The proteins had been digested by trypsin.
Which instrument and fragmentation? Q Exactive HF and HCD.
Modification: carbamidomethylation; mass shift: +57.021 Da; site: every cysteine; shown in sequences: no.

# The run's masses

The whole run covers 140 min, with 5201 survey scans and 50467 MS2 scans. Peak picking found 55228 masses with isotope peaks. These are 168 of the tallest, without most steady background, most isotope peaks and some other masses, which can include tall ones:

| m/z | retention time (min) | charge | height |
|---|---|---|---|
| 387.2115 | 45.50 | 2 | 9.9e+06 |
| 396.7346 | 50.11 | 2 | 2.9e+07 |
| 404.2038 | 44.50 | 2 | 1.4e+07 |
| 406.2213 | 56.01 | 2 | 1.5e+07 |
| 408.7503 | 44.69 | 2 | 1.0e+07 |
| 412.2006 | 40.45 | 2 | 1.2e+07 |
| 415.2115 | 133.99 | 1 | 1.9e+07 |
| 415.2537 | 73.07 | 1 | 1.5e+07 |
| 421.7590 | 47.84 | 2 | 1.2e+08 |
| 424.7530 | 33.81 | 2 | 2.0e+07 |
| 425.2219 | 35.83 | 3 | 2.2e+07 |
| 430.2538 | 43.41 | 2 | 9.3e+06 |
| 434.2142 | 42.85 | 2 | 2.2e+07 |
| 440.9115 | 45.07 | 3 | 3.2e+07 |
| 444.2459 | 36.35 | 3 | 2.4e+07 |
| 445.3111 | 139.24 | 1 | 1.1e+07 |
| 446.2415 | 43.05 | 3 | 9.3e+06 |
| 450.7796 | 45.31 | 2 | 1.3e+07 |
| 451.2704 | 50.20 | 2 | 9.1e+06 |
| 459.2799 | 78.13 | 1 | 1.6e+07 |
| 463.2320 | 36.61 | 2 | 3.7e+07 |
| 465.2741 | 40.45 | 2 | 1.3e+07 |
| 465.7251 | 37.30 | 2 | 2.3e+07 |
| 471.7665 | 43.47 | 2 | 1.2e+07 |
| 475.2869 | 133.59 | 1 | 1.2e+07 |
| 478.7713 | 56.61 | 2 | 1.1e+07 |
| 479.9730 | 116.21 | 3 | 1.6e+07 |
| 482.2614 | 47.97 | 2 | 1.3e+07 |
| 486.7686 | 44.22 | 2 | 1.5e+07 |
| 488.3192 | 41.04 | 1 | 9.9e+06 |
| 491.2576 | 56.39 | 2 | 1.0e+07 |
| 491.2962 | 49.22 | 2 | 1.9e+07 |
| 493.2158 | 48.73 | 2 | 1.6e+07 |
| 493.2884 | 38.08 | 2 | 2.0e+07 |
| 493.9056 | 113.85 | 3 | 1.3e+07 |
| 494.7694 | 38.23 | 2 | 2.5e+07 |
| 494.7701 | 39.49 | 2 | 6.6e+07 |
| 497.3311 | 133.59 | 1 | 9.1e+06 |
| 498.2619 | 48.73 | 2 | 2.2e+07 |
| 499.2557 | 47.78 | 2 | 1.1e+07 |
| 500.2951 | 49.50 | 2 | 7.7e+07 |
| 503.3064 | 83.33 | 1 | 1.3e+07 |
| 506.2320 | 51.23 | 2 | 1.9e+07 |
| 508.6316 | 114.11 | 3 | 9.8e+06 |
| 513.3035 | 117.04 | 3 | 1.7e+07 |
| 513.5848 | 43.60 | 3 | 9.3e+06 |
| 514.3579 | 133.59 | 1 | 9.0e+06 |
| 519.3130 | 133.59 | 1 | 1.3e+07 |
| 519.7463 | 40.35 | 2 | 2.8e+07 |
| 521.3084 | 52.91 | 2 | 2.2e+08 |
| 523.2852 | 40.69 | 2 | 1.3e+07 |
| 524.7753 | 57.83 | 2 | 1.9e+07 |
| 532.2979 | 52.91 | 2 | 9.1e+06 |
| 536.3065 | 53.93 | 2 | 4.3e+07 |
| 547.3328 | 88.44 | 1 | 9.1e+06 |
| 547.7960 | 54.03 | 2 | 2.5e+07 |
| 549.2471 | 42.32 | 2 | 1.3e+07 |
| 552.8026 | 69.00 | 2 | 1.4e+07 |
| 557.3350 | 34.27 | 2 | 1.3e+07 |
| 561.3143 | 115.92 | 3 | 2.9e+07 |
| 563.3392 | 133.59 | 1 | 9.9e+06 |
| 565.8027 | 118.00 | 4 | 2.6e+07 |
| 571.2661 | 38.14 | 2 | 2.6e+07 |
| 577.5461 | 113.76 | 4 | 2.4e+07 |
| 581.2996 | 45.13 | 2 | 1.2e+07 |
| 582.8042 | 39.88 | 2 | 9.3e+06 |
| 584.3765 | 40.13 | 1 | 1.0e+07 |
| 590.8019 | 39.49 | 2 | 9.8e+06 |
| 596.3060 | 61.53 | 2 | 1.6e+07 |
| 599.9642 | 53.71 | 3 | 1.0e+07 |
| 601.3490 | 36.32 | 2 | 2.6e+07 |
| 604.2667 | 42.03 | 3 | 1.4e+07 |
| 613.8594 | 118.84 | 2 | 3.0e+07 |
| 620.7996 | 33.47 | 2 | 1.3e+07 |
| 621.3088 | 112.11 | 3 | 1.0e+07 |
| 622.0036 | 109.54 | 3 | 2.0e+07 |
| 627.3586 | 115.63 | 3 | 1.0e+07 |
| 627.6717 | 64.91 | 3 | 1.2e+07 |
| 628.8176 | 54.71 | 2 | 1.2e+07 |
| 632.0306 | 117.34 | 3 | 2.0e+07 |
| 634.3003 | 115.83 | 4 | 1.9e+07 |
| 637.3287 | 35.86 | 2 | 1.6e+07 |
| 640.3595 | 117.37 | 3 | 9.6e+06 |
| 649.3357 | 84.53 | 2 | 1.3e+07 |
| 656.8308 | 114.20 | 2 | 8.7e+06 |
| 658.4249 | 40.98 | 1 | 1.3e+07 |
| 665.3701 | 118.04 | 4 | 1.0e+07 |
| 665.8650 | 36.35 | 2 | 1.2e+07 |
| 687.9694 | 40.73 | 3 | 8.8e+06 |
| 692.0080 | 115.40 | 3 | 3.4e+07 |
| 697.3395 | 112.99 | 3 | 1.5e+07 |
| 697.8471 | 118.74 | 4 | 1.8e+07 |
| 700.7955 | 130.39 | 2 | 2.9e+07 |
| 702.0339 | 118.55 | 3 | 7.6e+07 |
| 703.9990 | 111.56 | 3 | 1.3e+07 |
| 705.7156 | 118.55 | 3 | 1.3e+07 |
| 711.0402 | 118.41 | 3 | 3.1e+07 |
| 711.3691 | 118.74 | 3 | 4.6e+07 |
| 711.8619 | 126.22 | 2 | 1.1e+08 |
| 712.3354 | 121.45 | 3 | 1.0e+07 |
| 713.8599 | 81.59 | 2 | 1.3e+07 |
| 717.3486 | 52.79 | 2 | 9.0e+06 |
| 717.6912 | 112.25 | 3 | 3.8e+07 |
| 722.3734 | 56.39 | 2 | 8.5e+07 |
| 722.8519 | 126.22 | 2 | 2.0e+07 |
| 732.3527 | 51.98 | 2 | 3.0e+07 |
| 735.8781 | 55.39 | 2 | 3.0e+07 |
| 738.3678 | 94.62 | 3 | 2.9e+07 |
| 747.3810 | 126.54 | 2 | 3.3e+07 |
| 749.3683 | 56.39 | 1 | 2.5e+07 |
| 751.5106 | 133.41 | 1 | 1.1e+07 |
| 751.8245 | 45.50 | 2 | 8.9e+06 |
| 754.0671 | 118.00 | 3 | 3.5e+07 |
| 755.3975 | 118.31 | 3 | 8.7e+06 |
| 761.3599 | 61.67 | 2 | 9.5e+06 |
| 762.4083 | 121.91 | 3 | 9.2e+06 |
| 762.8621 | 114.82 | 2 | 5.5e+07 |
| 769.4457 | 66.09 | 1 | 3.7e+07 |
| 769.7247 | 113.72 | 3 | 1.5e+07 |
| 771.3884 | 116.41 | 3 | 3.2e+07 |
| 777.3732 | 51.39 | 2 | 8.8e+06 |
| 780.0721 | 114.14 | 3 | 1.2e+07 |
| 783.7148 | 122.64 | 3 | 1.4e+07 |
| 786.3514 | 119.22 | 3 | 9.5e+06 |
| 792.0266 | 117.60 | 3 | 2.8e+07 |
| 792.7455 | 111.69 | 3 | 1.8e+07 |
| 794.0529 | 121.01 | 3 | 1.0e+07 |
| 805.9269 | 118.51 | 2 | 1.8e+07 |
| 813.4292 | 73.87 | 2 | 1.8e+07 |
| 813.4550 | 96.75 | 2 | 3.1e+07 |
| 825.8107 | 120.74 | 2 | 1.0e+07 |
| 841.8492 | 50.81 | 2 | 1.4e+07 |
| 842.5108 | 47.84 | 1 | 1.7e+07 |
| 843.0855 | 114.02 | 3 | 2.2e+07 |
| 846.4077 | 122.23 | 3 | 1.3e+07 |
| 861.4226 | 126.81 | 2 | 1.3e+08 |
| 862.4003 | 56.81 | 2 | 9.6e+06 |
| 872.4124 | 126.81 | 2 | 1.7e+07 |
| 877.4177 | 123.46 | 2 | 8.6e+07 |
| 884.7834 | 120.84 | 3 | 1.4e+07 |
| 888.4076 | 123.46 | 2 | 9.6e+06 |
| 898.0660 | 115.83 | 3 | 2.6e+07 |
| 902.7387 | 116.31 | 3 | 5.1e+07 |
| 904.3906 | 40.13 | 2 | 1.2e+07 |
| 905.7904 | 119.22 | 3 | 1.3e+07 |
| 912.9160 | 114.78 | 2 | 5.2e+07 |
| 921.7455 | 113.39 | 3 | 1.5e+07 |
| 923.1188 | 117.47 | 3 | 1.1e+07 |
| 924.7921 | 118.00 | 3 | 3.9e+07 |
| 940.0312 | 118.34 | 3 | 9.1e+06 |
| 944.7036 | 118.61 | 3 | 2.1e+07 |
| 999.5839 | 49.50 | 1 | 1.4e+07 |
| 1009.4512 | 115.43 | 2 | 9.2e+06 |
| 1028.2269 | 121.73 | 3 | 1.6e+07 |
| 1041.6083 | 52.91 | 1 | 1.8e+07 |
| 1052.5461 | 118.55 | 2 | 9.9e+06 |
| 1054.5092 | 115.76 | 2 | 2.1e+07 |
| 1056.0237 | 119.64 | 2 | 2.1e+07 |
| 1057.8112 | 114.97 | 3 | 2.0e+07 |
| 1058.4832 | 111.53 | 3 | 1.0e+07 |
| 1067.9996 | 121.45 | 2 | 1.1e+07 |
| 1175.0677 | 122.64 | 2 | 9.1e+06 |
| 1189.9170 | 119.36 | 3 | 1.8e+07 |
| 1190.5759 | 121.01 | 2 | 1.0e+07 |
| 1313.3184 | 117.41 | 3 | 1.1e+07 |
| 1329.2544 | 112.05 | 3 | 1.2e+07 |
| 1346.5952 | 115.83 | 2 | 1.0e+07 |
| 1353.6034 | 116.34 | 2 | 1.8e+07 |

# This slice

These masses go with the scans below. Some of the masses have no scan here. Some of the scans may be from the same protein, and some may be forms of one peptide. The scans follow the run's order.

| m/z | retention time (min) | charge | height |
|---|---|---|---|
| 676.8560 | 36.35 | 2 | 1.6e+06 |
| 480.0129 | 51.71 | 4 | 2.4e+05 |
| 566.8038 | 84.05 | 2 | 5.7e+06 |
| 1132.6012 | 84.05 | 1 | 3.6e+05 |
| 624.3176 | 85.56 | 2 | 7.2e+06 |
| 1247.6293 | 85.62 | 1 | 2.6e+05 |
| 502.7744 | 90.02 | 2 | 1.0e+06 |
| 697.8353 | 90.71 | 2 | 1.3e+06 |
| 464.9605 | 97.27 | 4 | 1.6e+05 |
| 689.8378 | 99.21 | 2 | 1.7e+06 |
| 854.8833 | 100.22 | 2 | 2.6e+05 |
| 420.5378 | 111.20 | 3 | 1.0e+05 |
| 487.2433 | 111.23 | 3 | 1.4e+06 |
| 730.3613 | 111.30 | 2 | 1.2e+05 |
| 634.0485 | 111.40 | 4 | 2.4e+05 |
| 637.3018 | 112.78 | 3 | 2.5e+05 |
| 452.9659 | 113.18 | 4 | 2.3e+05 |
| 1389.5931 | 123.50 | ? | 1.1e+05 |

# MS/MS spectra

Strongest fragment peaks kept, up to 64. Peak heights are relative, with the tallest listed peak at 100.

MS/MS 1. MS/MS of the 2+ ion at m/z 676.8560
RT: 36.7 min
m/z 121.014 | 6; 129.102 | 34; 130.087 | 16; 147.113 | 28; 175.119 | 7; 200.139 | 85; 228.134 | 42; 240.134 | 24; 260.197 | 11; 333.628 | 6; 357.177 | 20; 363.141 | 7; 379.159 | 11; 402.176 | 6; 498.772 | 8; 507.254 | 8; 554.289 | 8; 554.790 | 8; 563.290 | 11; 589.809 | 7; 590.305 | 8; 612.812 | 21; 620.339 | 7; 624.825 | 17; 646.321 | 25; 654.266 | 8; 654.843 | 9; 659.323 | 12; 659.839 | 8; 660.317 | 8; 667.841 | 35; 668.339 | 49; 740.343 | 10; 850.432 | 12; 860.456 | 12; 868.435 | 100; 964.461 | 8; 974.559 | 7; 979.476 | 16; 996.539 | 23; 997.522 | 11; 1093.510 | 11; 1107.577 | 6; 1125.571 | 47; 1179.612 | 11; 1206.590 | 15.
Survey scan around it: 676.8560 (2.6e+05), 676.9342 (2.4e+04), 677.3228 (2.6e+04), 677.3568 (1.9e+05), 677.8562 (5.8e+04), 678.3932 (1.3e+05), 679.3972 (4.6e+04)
Peaks accounted for: {"y1": 147.113, "y2": 260.197, "y8": 868.435, "y9": 996.539, "y9++": 498.772, "y10": 1125.571, "y10++": 563.290, "b2": 228.134, "b3": 357.177, "b10": 1093.510, "b11": 1206.590, "y1-H2O": 129.102, "y1-NH3": 130.087, "y8-H2O": 850.432, "y10-H2O": 1107.577, "y10-H2O++": 554.289, "a2": 200.139, "precursor-H2O++": 667.841, "precursor-NH3++": 668.339, "y10-H2O++ isotope": 554.790}
Ranking:
- NIEKPGETTTLK and a sodium ion in place of a proton (+21.982 Da), position not fixed by the fragments | 40%

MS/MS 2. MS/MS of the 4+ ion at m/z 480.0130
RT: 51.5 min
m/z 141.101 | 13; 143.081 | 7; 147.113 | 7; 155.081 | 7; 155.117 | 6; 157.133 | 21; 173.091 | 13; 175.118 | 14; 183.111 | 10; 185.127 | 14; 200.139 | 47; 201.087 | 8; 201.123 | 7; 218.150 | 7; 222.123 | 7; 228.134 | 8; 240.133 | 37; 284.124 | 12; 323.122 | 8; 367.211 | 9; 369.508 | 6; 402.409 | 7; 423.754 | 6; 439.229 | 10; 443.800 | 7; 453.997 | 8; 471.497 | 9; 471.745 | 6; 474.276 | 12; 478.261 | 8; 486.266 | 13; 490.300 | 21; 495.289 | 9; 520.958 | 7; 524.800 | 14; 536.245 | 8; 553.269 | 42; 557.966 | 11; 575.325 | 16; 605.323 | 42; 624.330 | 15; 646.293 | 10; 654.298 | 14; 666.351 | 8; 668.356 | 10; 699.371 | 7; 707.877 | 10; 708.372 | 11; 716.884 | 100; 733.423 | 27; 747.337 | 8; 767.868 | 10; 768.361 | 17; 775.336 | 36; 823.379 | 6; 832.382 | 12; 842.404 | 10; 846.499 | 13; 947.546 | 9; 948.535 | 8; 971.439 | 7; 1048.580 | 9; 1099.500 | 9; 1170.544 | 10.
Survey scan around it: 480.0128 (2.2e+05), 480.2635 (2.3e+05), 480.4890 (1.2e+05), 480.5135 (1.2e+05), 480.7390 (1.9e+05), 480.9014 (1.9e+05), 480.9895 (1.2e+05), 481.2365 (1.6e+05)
Peaks accounted for: {"y1": 175.118, "y4": 490.300, "y5": 605.323, "y6": 733.423, "y6++": 367.211, "y7": 846.499, "y7++": 423.754, "y8": 947.546, "y8++": 474.276, "y9": 1048.580, "y9++": 524.800, "y10++": 575.325, "y12++": 668.356, "y13++": 716.884, "y13+++": 478.261, "y14+++": 520.958, "b2": 228.134, "y13-H2O++": 707.877, "y13-NH3++": 708.372, "a2": 200.139, "internal PG": 155.081, "internal PGE": 284.124}
Ranking:
- NIEKPGETTTLKDTTIR | 99%

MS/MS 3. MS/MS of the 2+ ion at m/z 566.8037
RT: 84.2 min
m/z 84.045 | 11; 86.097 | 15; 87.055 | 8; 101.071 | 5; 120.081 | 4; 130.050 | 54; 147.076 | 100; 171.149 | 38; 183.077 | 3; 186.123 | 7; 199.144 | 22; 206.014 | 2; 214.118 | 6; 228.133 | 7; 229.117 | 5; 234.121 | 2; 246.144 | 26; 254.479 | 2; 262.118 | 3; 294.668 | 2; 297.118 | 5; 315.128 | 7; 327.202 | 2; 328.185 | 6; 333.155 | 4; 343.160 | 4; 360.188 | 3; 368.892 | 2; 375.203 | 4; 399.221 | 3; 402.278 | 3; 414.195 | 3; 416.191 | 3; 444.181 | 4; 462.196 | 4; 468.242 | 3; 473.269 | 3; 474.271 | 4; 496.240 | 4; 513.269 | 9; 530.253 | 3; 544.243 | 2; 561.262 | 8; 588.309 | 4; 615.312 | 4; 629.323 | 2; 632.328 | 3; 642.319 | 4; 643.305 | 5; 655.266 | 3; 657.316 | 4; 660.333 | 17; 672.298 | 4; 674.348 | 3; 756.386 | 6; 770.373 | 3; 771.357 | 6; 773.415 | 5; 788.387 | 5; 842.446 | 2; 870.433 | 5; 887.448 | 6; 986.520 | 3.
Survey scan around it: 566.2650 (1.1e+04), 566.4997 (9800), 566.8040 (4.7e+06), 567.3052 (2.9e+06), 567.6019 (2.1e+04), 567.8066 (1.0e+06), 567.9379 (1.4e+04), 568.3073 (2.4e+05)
Peaks accounted for: {"y1": 147.076, "y2": 246.144, "y3": 360.188, "y4": 473.269, "b2": 199.144, "b3": 328.185, "b4": 399.221, "b5": 513.269, "b6": 660.333, "b7": 773.415, "b8": 887.448, "b9": 986.520, "y1-NH3": 130.050, "y2-H2O": 228.133, "y2-NH3": 229.117, "y3-NH3": 343.160, "y7-NH3": 788.387, "b5-NH3": 496.240, "b6-H2O": 642.319, "b6-NH3": 643.305, "b7-NH3": 756.386, "b8-NH3": 870.433, "a2": 171.149, "internal NV-CO": 186.123, "internal NV": 214.118, "internal NF-CO": 234.121, "internal NF": 262.118, "internal EAN-H2O": 297.118, "internal EAN": 315.128, "internal LNV": 327.202, "internal ANF": 333.155, "internal NFL": 375.203, "internal VEAN": 414.195, "internal EANF": 462.196, "internal FLNV": 474.271, "Imm-E-H2O": 84.045, "Imm-L/I": 86.097, "Imm-N": 87.055, "Imm-Q": 101.071, "Imm-F": 120.081}
Ranking:
- VVEANFLNVQ | 99%

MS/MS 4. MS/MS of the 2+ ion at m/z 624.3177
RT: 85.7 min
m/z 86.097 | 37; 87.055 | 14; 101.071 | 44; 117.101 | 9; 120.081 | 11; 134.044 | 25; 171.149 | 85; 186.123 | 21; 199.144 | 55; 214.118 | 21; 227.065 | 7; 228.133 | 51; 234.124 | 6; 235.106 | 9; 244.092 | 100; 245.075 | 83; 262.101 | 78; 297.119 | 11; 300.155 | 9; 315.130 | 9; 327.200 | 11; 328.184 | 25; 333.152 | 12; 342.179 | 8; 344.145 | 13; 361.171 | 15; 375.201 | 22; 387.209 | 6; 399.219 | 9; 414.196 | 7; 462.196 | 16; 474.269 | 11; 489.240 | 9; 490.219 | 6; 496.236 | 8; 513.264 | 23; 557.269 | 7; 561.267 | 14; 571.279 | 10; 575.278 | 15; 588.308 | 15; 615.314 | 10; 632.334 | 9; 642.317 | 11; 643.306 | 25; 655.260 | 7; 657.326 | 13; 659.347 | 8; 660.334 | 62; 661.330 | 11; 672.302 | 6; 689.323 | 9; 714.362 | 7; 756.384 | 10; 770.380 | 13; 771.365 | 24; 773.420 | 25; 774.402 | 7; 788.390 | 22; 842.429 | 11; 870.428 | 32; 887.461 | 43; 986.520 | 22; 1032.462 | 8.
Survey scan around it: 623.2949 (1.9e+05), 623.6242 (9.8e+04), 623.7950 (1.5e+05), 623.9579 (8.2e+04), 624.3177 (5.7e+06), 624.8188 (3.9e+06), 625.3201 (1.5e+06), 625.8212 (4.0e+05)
Compared with scan 3, this peptide measures about 115.03 Da heavier. The peaks in common include that scan's b2, b3, b4, b5, b6, b7, b8 and b9. Shifted by that mass: that scan's y1 to 262.101 (y2 here), y2 to 361.171 (y3 here), y4 to 588.308 (y5 here).
Peaks accounted for: {"y1": 134.044, "y2": 262.101, "y3": 361.171, "y5": 588.308, "b2": 199.144, "b3": 328.184, "b4": 399.219, "b5": 513.264, "b6": 660.334, "b7": 773.420, "b8": 887.461, "b9": 986.520, "y2-H2O": 244.092, "y2-NH3": 245.075, "y3-NH3": 344.145, "y5-NH3": 571.279, "y9-NH3": 1032.462, "b5-NH3": 496.236, "b6-H2O": 642.317, "b6-NH3": 643.306, "b7-NH3": 756.384, "b8-NH3": 870.428, "a2": 171.149, "a6": 632.334, "precursor-H2O++": 615.314, "internal NV-CO": 186.123, "internal NV": 214.118, "internal LN": 228.133, "internal EAN-H2O": 297.119, "internal VEA": 300.155, "internal EAN": 315.130, "internal LNV": 327.200, "internal ANF": 333.152, "internal NFL": 375.201, "internal VEAN": 414.196, "internal EANF": 462.196, "internal FLNV": 474.269, "internal NFLN": 489.240, "Imm-L/I": 86.097, "Imm-N": 87.055, "Imm-Q": 101.071, "Imm-F": 120.081}
Ranking:
- VVEANFLNVQD | 99%

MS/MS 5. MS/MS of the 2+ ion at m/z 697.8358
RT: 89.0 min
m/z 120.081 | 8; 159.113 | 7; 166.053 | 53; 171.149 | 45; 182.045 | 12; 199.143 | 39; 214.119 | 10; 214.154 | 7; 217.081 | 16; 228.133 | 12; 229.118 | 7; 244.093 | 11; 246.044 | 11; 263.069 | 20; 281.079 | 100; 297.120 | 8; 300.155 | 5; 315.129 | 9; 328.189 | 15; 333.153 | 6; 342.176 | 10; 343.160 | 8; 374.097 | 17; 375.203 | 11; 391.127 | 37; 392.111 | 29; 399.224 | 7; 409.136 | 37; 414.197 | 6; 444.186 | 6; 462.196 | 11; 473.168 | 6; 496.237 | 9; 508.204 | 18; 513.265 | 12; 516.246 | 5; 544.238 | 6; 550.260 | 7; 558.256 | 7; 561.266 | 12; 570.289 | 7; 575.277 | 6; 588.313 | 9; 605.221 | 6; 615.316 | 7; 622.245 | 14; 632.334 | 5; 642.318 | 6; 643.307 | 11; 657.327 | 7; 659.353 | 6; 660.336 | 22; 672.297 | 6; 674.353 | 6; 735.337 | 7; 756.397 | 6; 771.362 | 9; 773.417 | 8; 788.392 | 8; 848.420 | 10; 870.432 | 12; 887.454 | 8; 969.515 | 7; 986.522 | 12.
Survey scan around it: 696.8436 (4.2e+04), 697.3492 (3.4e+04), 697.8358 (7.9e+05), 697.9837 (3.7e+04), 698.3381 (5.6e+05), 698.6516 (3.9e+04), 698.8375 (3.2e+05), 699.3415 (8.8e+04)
Against scan 4, the neutral mass is about 147.04 Da heavier. The peaks in common include that scan's b2, b3, b4, b5, b6, b7, b8 and b9. Moved by the same mass: that scan's y1 to 281.079 (y2 here), y2 to 409.136 (y3 here), y3 to 508.204 (y4 here), y5 to 735.337 (y6 here).
Peaks accounted for: {"y1": 166.053, "y2": 281.079, "y3": 409.136, "y4": 508.204, "y5": 622.245, "y6": 735.337, "b2": 199.143, "b3": 328.189, "b4": 399.224, "b5": 513.265, "b6": 660.336, "b7": 773.417, "b8": 887.454, "b9": 986.522, "y2-CH4SO": 217.081, "y2-H2O": 263.069, "y3-H2O": 391.127, "y3-NH3": 392.111, "y5-NH3": 605.221, "b5-NH3": 496.237, "b6-H2O": 642.318, "b6-NH3": 643.307, "b7-NH3": 756.397, "b8-NH3": 870.432, "b9-NH3": 969.515, "a2": 171.149, "a6": 632.334, "internal NV": 214.119, "internal LN": 228.133, "internal VE": 229.118, "internal QD": 244.093, "internal EAN-H2O": 297.120, "internal VEA": 300.155, "internal EAN": 315.129, "internal ANF": 333.153, "internal NVQ": 342.176, "internal VQD": 343.160, "internal NFL": 375.203, "internal VEAN": 414.197, "internal EANF": 462.196, "Imm-F": 120.081}
Ranking:
- VVEANFLNVQDM[+15.9949] | 99%

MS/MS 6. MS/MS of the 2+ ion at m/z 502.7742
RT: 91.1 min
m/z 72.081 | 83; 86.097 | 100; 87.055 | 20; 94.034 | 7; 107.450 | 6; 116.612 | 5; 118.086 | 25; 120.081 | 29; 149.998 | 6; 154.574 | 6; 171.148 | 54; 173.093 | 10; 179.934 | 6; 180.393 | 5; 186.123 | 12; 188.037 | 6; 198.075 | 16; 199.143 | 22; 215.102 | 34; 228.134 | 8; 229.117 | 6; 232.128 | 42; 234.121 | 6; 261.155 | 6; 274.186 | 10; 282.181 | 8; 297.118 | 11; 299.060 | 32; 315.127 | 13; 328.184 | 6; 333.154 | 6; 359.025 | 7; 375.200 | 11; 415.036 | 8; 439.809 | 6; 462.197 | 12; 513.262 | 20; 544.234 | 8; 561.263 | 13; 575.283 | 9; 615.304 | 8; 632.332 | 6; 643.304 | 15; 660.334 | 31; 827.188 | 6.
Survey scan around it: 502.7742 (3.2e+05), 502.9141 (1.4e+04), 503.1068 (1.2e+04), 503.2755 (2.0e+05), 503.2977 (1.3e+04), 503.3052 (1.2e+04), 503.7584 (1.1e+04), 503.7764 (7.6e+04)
Compared with scan 3, the neutral mass is about 128.06 Da lighter. Recurring here: that scan's b2, b3, b5 and b6. Shifted by that mass: scan 3's y2 to 118.086 (y1 here), y3 to 232.128 (y2 here).
Peaks accounted for: {"y1": 118.086, "y2": 232.128, "b2": 199.143, "b3": 328.184, "b5": 513.262, "b6": 660.334, "y2-NH3": 215.102, "b6-NH3": 643.304, "a2": 171.148, "internal LN": 228.134, "internal VE": 229.117, "internal EAN-H2O": 297.118, "internal EAN": 315.127, "internal ANF": 333.154, "internal NFL": 375.200, "internal EANF": 462.197, "Imm-V": 72.081, "Imm-L/I": 86.097, "Imm-N": 87.055, "Imm-F": 120.081}
Ranking:
- VVEANFLNV | 99%

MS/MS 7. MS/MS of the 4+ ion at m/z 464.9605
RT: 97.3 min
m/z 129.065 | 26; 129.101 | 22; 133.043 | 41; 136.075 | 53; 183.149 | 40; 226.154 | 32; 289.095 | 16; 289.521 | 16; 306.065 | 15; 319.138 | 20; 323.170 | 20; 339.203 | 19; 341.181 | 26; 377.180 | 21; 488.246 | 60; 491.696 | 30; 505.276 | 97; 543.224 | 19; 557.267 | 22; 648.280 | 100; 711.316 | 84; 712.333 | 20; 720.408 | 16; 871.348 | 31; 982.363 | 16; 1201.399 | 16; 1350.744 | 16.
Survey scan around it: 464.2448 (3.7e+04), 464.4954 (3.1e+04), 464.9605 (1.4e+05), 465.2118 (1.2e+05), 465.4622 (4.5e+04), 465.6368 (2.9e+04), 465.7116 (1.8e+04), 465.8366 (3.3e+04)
Peaks accounted for: -
Ranking: no reliable match

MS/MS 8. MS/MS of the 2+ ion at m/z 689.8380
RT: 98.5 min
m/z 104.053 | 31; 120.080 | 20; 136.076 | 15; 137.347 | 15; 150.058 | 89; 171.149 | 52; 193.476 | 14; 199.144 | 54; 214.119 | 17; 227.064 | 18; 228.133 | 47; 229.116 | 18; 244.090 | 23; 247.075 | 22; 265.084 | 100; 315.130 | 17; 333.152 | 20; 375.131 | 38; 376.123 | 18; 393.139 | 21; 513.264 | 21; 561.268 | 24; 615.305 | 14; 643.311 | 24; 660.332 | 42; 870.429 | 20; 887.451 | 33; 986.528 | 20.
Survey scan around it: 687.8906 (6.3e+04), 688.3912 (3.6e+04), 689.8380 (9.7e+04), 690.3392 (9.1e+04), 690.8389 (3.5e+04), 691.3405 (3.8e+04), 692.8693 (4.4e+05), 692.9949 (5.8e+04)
Compared with scan 5, this peptide measures about 16.00 Da lighter. Recurring here: that scan's b2, b5, b6, b8 and b9. Shifted by that mass: scan 5's y1 to 150.058, y2 to 265.084, y3 to 393.139.
Peaks accounted for: {"y1": 150.058, "y2": 265.084, "y3": 393.139, "b2": 199.144, "b5": 513.264, "b6": 660.332, "b8": 887.451, "b9": 986.528, "y2-H2O": 247.075, "y3-H2O": 375.131, "b6-NH3": 643.311, "b8-NH3": 870.429, "a2": 171.149, "internal NV": 214.119, "internal LN": 228.133, "internal VE": 229.116, "internal QD": 244.090, "internal EAN": 315.130, "internal ANF": 333.152, "Imm-M": 104.053, "Imm-F": 120.080}
Ranking:
- VVEANFLNVQDM | 99%

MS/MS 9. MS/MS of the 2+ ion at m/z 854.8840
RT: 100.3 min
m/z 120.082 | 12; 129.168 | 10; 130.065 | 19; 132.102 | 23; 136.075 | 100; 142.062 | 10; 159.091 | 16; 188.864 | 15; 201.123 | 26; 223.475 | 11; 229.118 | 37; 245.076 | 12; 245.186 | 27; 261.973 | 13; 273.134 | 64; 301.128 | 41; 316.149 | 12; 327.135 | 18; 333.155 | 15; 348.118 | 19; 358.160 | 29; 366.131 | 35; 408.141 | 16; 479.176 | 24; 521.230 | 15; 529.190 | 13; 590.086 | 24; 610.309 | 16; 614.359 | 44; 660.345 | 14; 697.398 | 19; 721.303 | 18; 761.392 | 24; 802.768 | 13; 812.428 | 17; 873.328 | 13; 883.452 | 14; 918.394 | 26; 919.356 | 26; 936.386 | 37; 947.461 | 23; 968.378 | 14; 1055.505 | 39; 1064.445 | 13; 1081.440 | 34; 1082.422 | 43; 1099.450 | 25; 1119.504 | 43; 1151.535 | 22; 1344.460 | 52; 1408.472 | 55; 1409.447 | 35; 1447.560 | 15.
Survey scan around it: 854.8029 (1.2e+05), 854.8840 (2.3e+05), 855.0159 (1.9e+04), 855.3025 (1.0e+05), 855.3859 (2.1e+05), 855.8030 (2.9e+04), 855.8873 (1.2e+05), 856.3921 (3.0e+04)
Peaks accounted for: {"y1": 132.102, "y2": 245.186, "y5": 610.309, "b2": 229.118, "b3": 358.160, "b4": 521.230, "b6": 721.303, "b8": 936.386, "b9": 1099.450, "b8-H2O": 918.394, "b8-NH3": 919.356, "b9-H2O": 1081.440, "b9-NH3": 1082.422, "b12-NH3": 1447.560, "a2": 201.123, "internal SDI": 316.149, "internal YSD-H2O": 348.118, "internal YSD": 366.131, "internal DEY": 408.141, "internal DEYA": 479.176, "internal YYSD": 529.190, "Imm-Y": 136.075}
Ranking:
- IDEYAENTYYSDII | 99%

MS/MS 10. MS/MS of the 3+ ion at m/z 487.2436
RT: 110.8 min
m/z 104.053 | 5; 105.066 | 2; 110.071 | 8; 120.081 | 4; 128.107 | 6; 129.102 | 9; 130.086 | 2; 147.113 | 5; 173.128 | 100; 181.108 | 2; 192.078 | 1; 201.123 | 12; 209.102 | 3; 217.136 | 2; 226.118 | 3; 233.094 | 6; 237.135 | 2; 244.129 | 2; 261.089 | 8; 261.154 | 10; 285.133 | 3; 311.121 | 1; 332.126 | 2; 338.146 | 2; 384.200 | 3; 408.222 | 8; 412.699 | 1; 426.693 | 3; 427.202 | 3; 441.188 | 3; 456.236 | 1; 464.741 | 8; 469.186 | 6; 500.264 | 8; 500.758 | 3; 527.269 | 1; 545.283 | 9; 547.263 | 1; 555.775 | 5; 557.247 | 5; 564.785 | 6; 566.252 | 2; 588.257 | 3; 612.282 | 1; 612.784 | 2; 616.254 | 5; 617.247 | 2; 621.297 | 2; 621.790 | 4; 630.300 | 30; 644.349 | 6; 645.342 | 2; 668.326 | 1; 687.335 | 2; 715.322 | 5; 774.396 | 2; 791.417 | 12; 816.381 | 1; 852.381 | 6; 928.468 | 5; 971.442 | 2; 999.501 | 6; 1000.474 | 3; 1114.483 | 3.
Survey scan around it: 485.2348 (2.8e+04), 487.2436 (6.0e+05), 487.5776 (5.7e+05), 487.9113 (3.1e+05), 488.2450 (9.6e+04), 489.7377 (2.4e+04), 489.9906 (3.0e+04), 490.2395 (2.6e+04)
Peaks accounted for: {"y1": 147.113, "y2": 261.154, "y3": 408.222, "y4": 545.283, "y5": 644.349, "y6": 791.417, "y7": 928.468, "y7++": 464.741, "y8": 999.501, "y8++": 500.264, "y9++": 564.785, "y10++": 630.300, "b2": 201.123, "y1-H2O": 129.102, "y1-NH3": 130.086, "y2-NH3": 244.129, "y4-H2O": 527.269, "y6-NH3": 774.396, "y9-H2O++": 555.775, "y10-H2O++": 621.297, "y10-NH3++": 621.790, "a2": 173.128, "internal AH-CO": 181.108, "internal AH": 209.102, "internal ME-CO": 233.094, "internal VH": 237.135, "internal ME": 261.089, "internal HF": 285.133, "internal MEA": 332.126, "internal EAH": 338.146, "internal HFV": 384.200, "internal MEAH": 469.186, "Imm-M": 104.053, "Imm-H": 110.071, "Imm-F": 120.081}
Ranking:
- SIMEAHFVHFNK | 99%

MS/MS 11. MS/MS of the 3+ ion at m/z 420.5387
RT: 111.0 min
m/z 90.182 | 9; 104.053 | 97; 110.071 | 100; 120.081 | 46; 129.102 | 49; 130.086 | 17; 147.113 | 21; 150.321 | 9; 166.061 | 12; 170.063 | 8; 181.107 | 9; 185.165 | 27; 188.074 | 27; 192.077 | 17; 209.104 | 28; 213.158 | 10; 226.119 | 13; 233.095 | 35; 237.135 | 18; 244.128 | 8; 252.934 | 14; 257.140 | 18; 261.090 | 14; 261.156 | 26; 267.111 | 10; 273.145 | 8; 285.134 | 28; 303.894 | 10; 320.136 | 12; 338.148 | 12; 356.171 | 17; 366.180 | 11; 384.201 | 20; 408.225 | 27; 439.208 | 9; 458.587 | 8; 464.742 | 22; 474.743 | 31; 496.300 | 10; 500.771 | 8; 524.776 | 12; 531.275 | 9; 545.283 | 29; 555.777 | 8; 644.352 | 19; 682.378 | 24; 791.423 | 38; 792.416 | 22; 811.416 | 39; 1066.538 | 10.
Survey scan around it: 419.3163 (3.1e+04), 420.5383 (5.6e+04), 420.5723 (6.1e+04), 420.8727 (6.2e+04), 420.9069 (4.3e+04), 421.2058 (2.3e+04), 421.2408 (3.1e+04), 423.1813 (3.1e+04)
Relative to scan 10, the neutral mass is about 200.11 Da lighter. Shared peaks include scan 10's y1, y2, y3, y4, y5, y6 and y7++.
Peaks accounted for: {"y1": 147.113, "y2": 261.156, "y3": 408.225, "y4": 545.283, "y4++": 273.145, "y5": 644.352, "y6": 791.423, "y7++": 464.742, "b2": 261.090, "y1-H2O": 129.102, "y1-NH3": 130.086, "y2-NH3": 244.128, "y9-H2O++": 555.777, "a2": 233.095, "internal AH-CO": 181.107, "internal AH": 209.104, "internal VH": 237.135, "internal HF-CO": 257.140, "internal HF": 285.134, "internal EAH-H2O": 320.136, "internal EAH": 338.148, "internal AHF": 356.171, "internal HFV": 384.201, "internal FVHF": 531.275, "Imm-M": 104.053, "Imm-H": 110.071, "Imm-F": 120.081}
Ranking:
- MEAHFVHFNK | 99%

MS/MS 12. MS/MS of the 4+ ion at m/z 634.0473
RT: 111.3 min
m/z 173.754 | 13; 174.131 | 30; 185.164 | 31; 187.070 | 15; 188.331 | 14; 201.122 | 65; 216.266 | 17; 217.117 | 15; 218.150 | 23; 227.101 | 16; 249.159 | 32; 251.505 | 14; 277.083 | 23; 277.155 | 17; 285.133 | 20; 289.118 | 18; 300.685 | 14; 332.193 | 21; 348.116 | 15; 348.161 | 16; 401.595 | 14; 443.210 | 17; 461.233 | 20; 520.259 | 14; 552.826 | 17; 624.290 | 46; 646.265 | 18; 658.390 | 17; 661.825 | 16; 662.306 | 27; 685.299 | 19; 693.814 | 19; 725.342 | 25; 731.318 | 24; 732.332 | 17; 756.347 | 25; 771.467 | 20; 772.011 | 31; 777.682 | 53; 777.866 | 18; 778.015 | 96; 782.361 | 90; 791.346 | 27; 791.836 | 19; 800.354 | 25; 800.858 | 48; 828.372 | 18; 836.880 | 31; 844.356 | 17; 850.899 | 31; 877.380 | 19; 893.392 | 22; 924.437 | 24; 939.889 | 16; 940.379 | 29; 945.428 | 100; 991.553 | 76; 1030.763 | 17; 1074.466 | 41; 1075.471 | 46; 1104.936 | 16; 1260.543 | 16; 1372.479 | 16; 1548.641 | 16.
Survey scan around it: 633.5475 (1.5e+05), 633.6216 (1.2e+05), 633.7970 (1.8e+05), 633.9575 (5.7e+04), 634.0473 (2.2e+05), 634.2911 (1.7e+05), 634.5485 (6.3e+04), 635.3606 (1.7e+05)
Peaks accounted for: {"y2": 218.150, "y3": 332.193, "y4": 461.233, "y5": 624.290, "y6": 725.342, "y7": 782.361, "y8": 945.428, "y9": 1074.466, "y12++": 732.332, "y13++": 800.858, "y19+++": 777.682, "b2": 201.122, "b3": 348.161, "b6": 685.299, "b19+++": 772.011, "y19+++ isotope": 778.015, "y9 isotope": 1075.471}
Ranking:
- SIM[+15.9949]EAHFVHFNKEYGTYENAK at M+2 | 95%

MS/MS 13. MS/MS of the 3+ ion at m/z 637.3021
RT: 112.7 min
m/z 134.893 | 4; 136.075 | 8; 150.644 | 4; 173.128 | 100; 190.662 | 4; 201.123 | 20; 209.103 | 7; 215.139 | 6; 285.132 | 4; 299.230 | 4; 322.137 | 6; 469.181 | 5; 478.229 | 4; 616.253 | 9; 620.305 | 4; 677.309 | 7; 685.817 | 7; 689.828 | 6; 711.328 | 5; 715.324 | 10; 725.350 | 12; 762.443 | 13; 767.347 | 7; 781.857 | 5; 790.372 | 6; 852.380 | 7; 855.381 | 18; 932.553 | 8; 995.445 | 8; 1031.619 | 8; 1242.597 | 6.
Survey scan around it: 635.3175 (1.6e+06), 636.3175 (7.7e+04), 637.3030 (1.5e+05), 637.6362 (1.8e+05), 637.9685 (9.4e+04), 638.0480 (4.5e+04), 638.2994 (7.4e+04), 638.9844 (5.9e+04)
Against scan 10, the neutral mass is about 450.18 Da heavier. Recurring here: scan 10's b2. Moved by the same mass, divided by the ion's charge: scan 10's y2 to 711.328 (y6 here), y4 to 995.445 (y8 here), y7++ to 689.828 (y11++ here), y8++ to 725.350 (y12++ here), y10++ to 855.381 (y14++ here).
Peaks accounted for: {"y6": 711.328, "y8": 995.445, "y11++": 689.828, "y12++": 725.350, "y14++": 855.381, "b2": 201.123, "y3-H2O": 322.137, "a2": 173.128, "internal AH": 209.103, "internal HF": 285.132, "internal MEAH": 469.181, "internal KEYG": 478.229, "Imm-Y": 136.075}
Ranking:
- SIMEAHFVHFNKEYGT | 90%

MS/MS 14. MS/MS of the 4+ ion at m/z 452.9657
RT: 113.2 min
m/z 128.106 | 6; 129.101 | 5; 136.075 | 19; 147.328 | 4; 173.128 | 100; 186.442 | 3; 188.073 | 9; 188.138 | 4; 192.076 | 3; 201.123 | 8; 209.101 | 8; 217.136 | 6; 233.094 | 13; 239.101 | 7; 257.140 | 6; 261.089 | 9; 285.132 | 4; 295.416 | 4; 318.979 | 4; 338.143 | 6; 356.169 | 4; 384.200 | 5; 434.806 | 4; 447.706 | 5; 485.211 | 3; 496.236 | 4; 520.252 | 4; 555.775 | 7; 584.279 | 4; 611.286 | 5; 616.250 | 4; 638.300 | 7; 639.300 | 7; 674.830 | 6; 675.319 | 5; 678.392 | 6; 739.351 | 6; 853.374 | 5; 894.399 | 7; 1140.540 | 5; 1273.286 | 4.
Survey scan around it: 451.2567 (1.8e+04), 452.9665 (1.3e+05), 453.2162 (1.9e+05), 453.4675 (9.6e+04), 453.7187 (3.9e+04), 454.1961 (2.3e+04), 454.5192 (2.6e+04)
Against scan 13, this peptide measures about 101.05 Da lighter. The peaks in common include scan 13's b2. Moved by the same mass, divided by the ion's charge: scan 13's y8 to 894.399 (y7 here), y11++ to 639.300 (y10++ here), y12++ to 674.830 (y11++ here).
Peaks accounted for: {"y2": 239.101, "y4": 496.236, "y7": 894.399, "y7++": 447.706, "y9": 1140.540, "y10++": 639.300, "y11++": 674.830, "y12++": 739.351, "b2": 201.123, "a2": 173.128, "internal AH": 209.101, "internal ME-CO": 233.094, "internal HF-CO": 257.140, "internal ME": 261.089, "internal HF": 285.132, "internal EAH": 338.143, "internal AHF": 356.169, "internal HFV": 384.200, "internal EAHF": 485.211, "Imm-Y": 136.075}
Ranking:
- SIMEAHFVHFNKEYG | 99%

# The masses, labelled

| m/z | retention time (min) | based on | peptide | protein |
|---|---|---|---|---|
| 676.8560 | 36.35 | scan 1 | NIEKPGETTTLK + a sodium ion in place of a proton (+21.982 Da) (site open) (only a guess) | Ca6, if the peptide is right |
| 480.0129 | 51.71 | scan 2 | NIEKPGETTTLKDTTIR | Ca6 |
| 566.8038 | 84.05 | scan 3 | VVEANFLNVQ | Ca6 |
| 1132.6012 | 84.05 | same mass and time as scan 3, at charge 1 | VVEANFLNVQ | Ca6 |
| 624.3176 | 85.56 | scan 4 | VVEANFLNVQD | Ca6 |
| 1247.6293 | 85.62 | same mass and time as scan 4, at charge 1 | VVEANFLNVQD | Ca6 |
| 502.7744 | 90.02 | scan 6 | VVEANFLNV | Ca6 |
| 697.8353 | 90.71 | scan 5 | VVEANFLNVQDM[+15.9949] | Ca6 |
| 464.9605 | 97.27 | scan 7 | unknown | - |
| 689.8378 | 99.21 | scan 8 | VVEANFLNVQDM | Ca6 |
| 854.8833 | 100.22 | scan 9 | IDEYAENTYYSDII | Ca6 |
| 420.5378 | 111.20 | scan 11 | MEAHFVHFNK | Ca6 |
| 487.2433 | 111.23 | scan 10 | SIMEAHFVHFNK | Ca6 |
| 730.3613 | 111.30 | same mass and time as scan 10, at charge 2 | SIMEAHFVHFNK | Ca6 |
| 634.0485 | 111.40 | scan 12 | SIM[+15.9949]EAHFVHFNKEYGTYENAK at M+2 | Ca6 |
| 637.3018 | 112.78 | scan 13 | SIMEAHFVHFNKEYGT | Ca6 |
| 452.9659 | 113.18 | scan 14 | SIMEAHFVHFNKEYG | Ca6 |
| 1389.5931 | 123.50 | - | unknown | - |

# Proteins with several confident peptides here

- Scans 2, 3, 4, 5, 6, 8, 9, 10, 11, 12, 13 and 14: 11 peptides of Carbonic anhydrase 6 (Ca6, P18761, Mus musculus). These scans cover residues 132-152, 167-180, 185-201 and 272-283 of its 317 residues. Scan 1 may belong here too.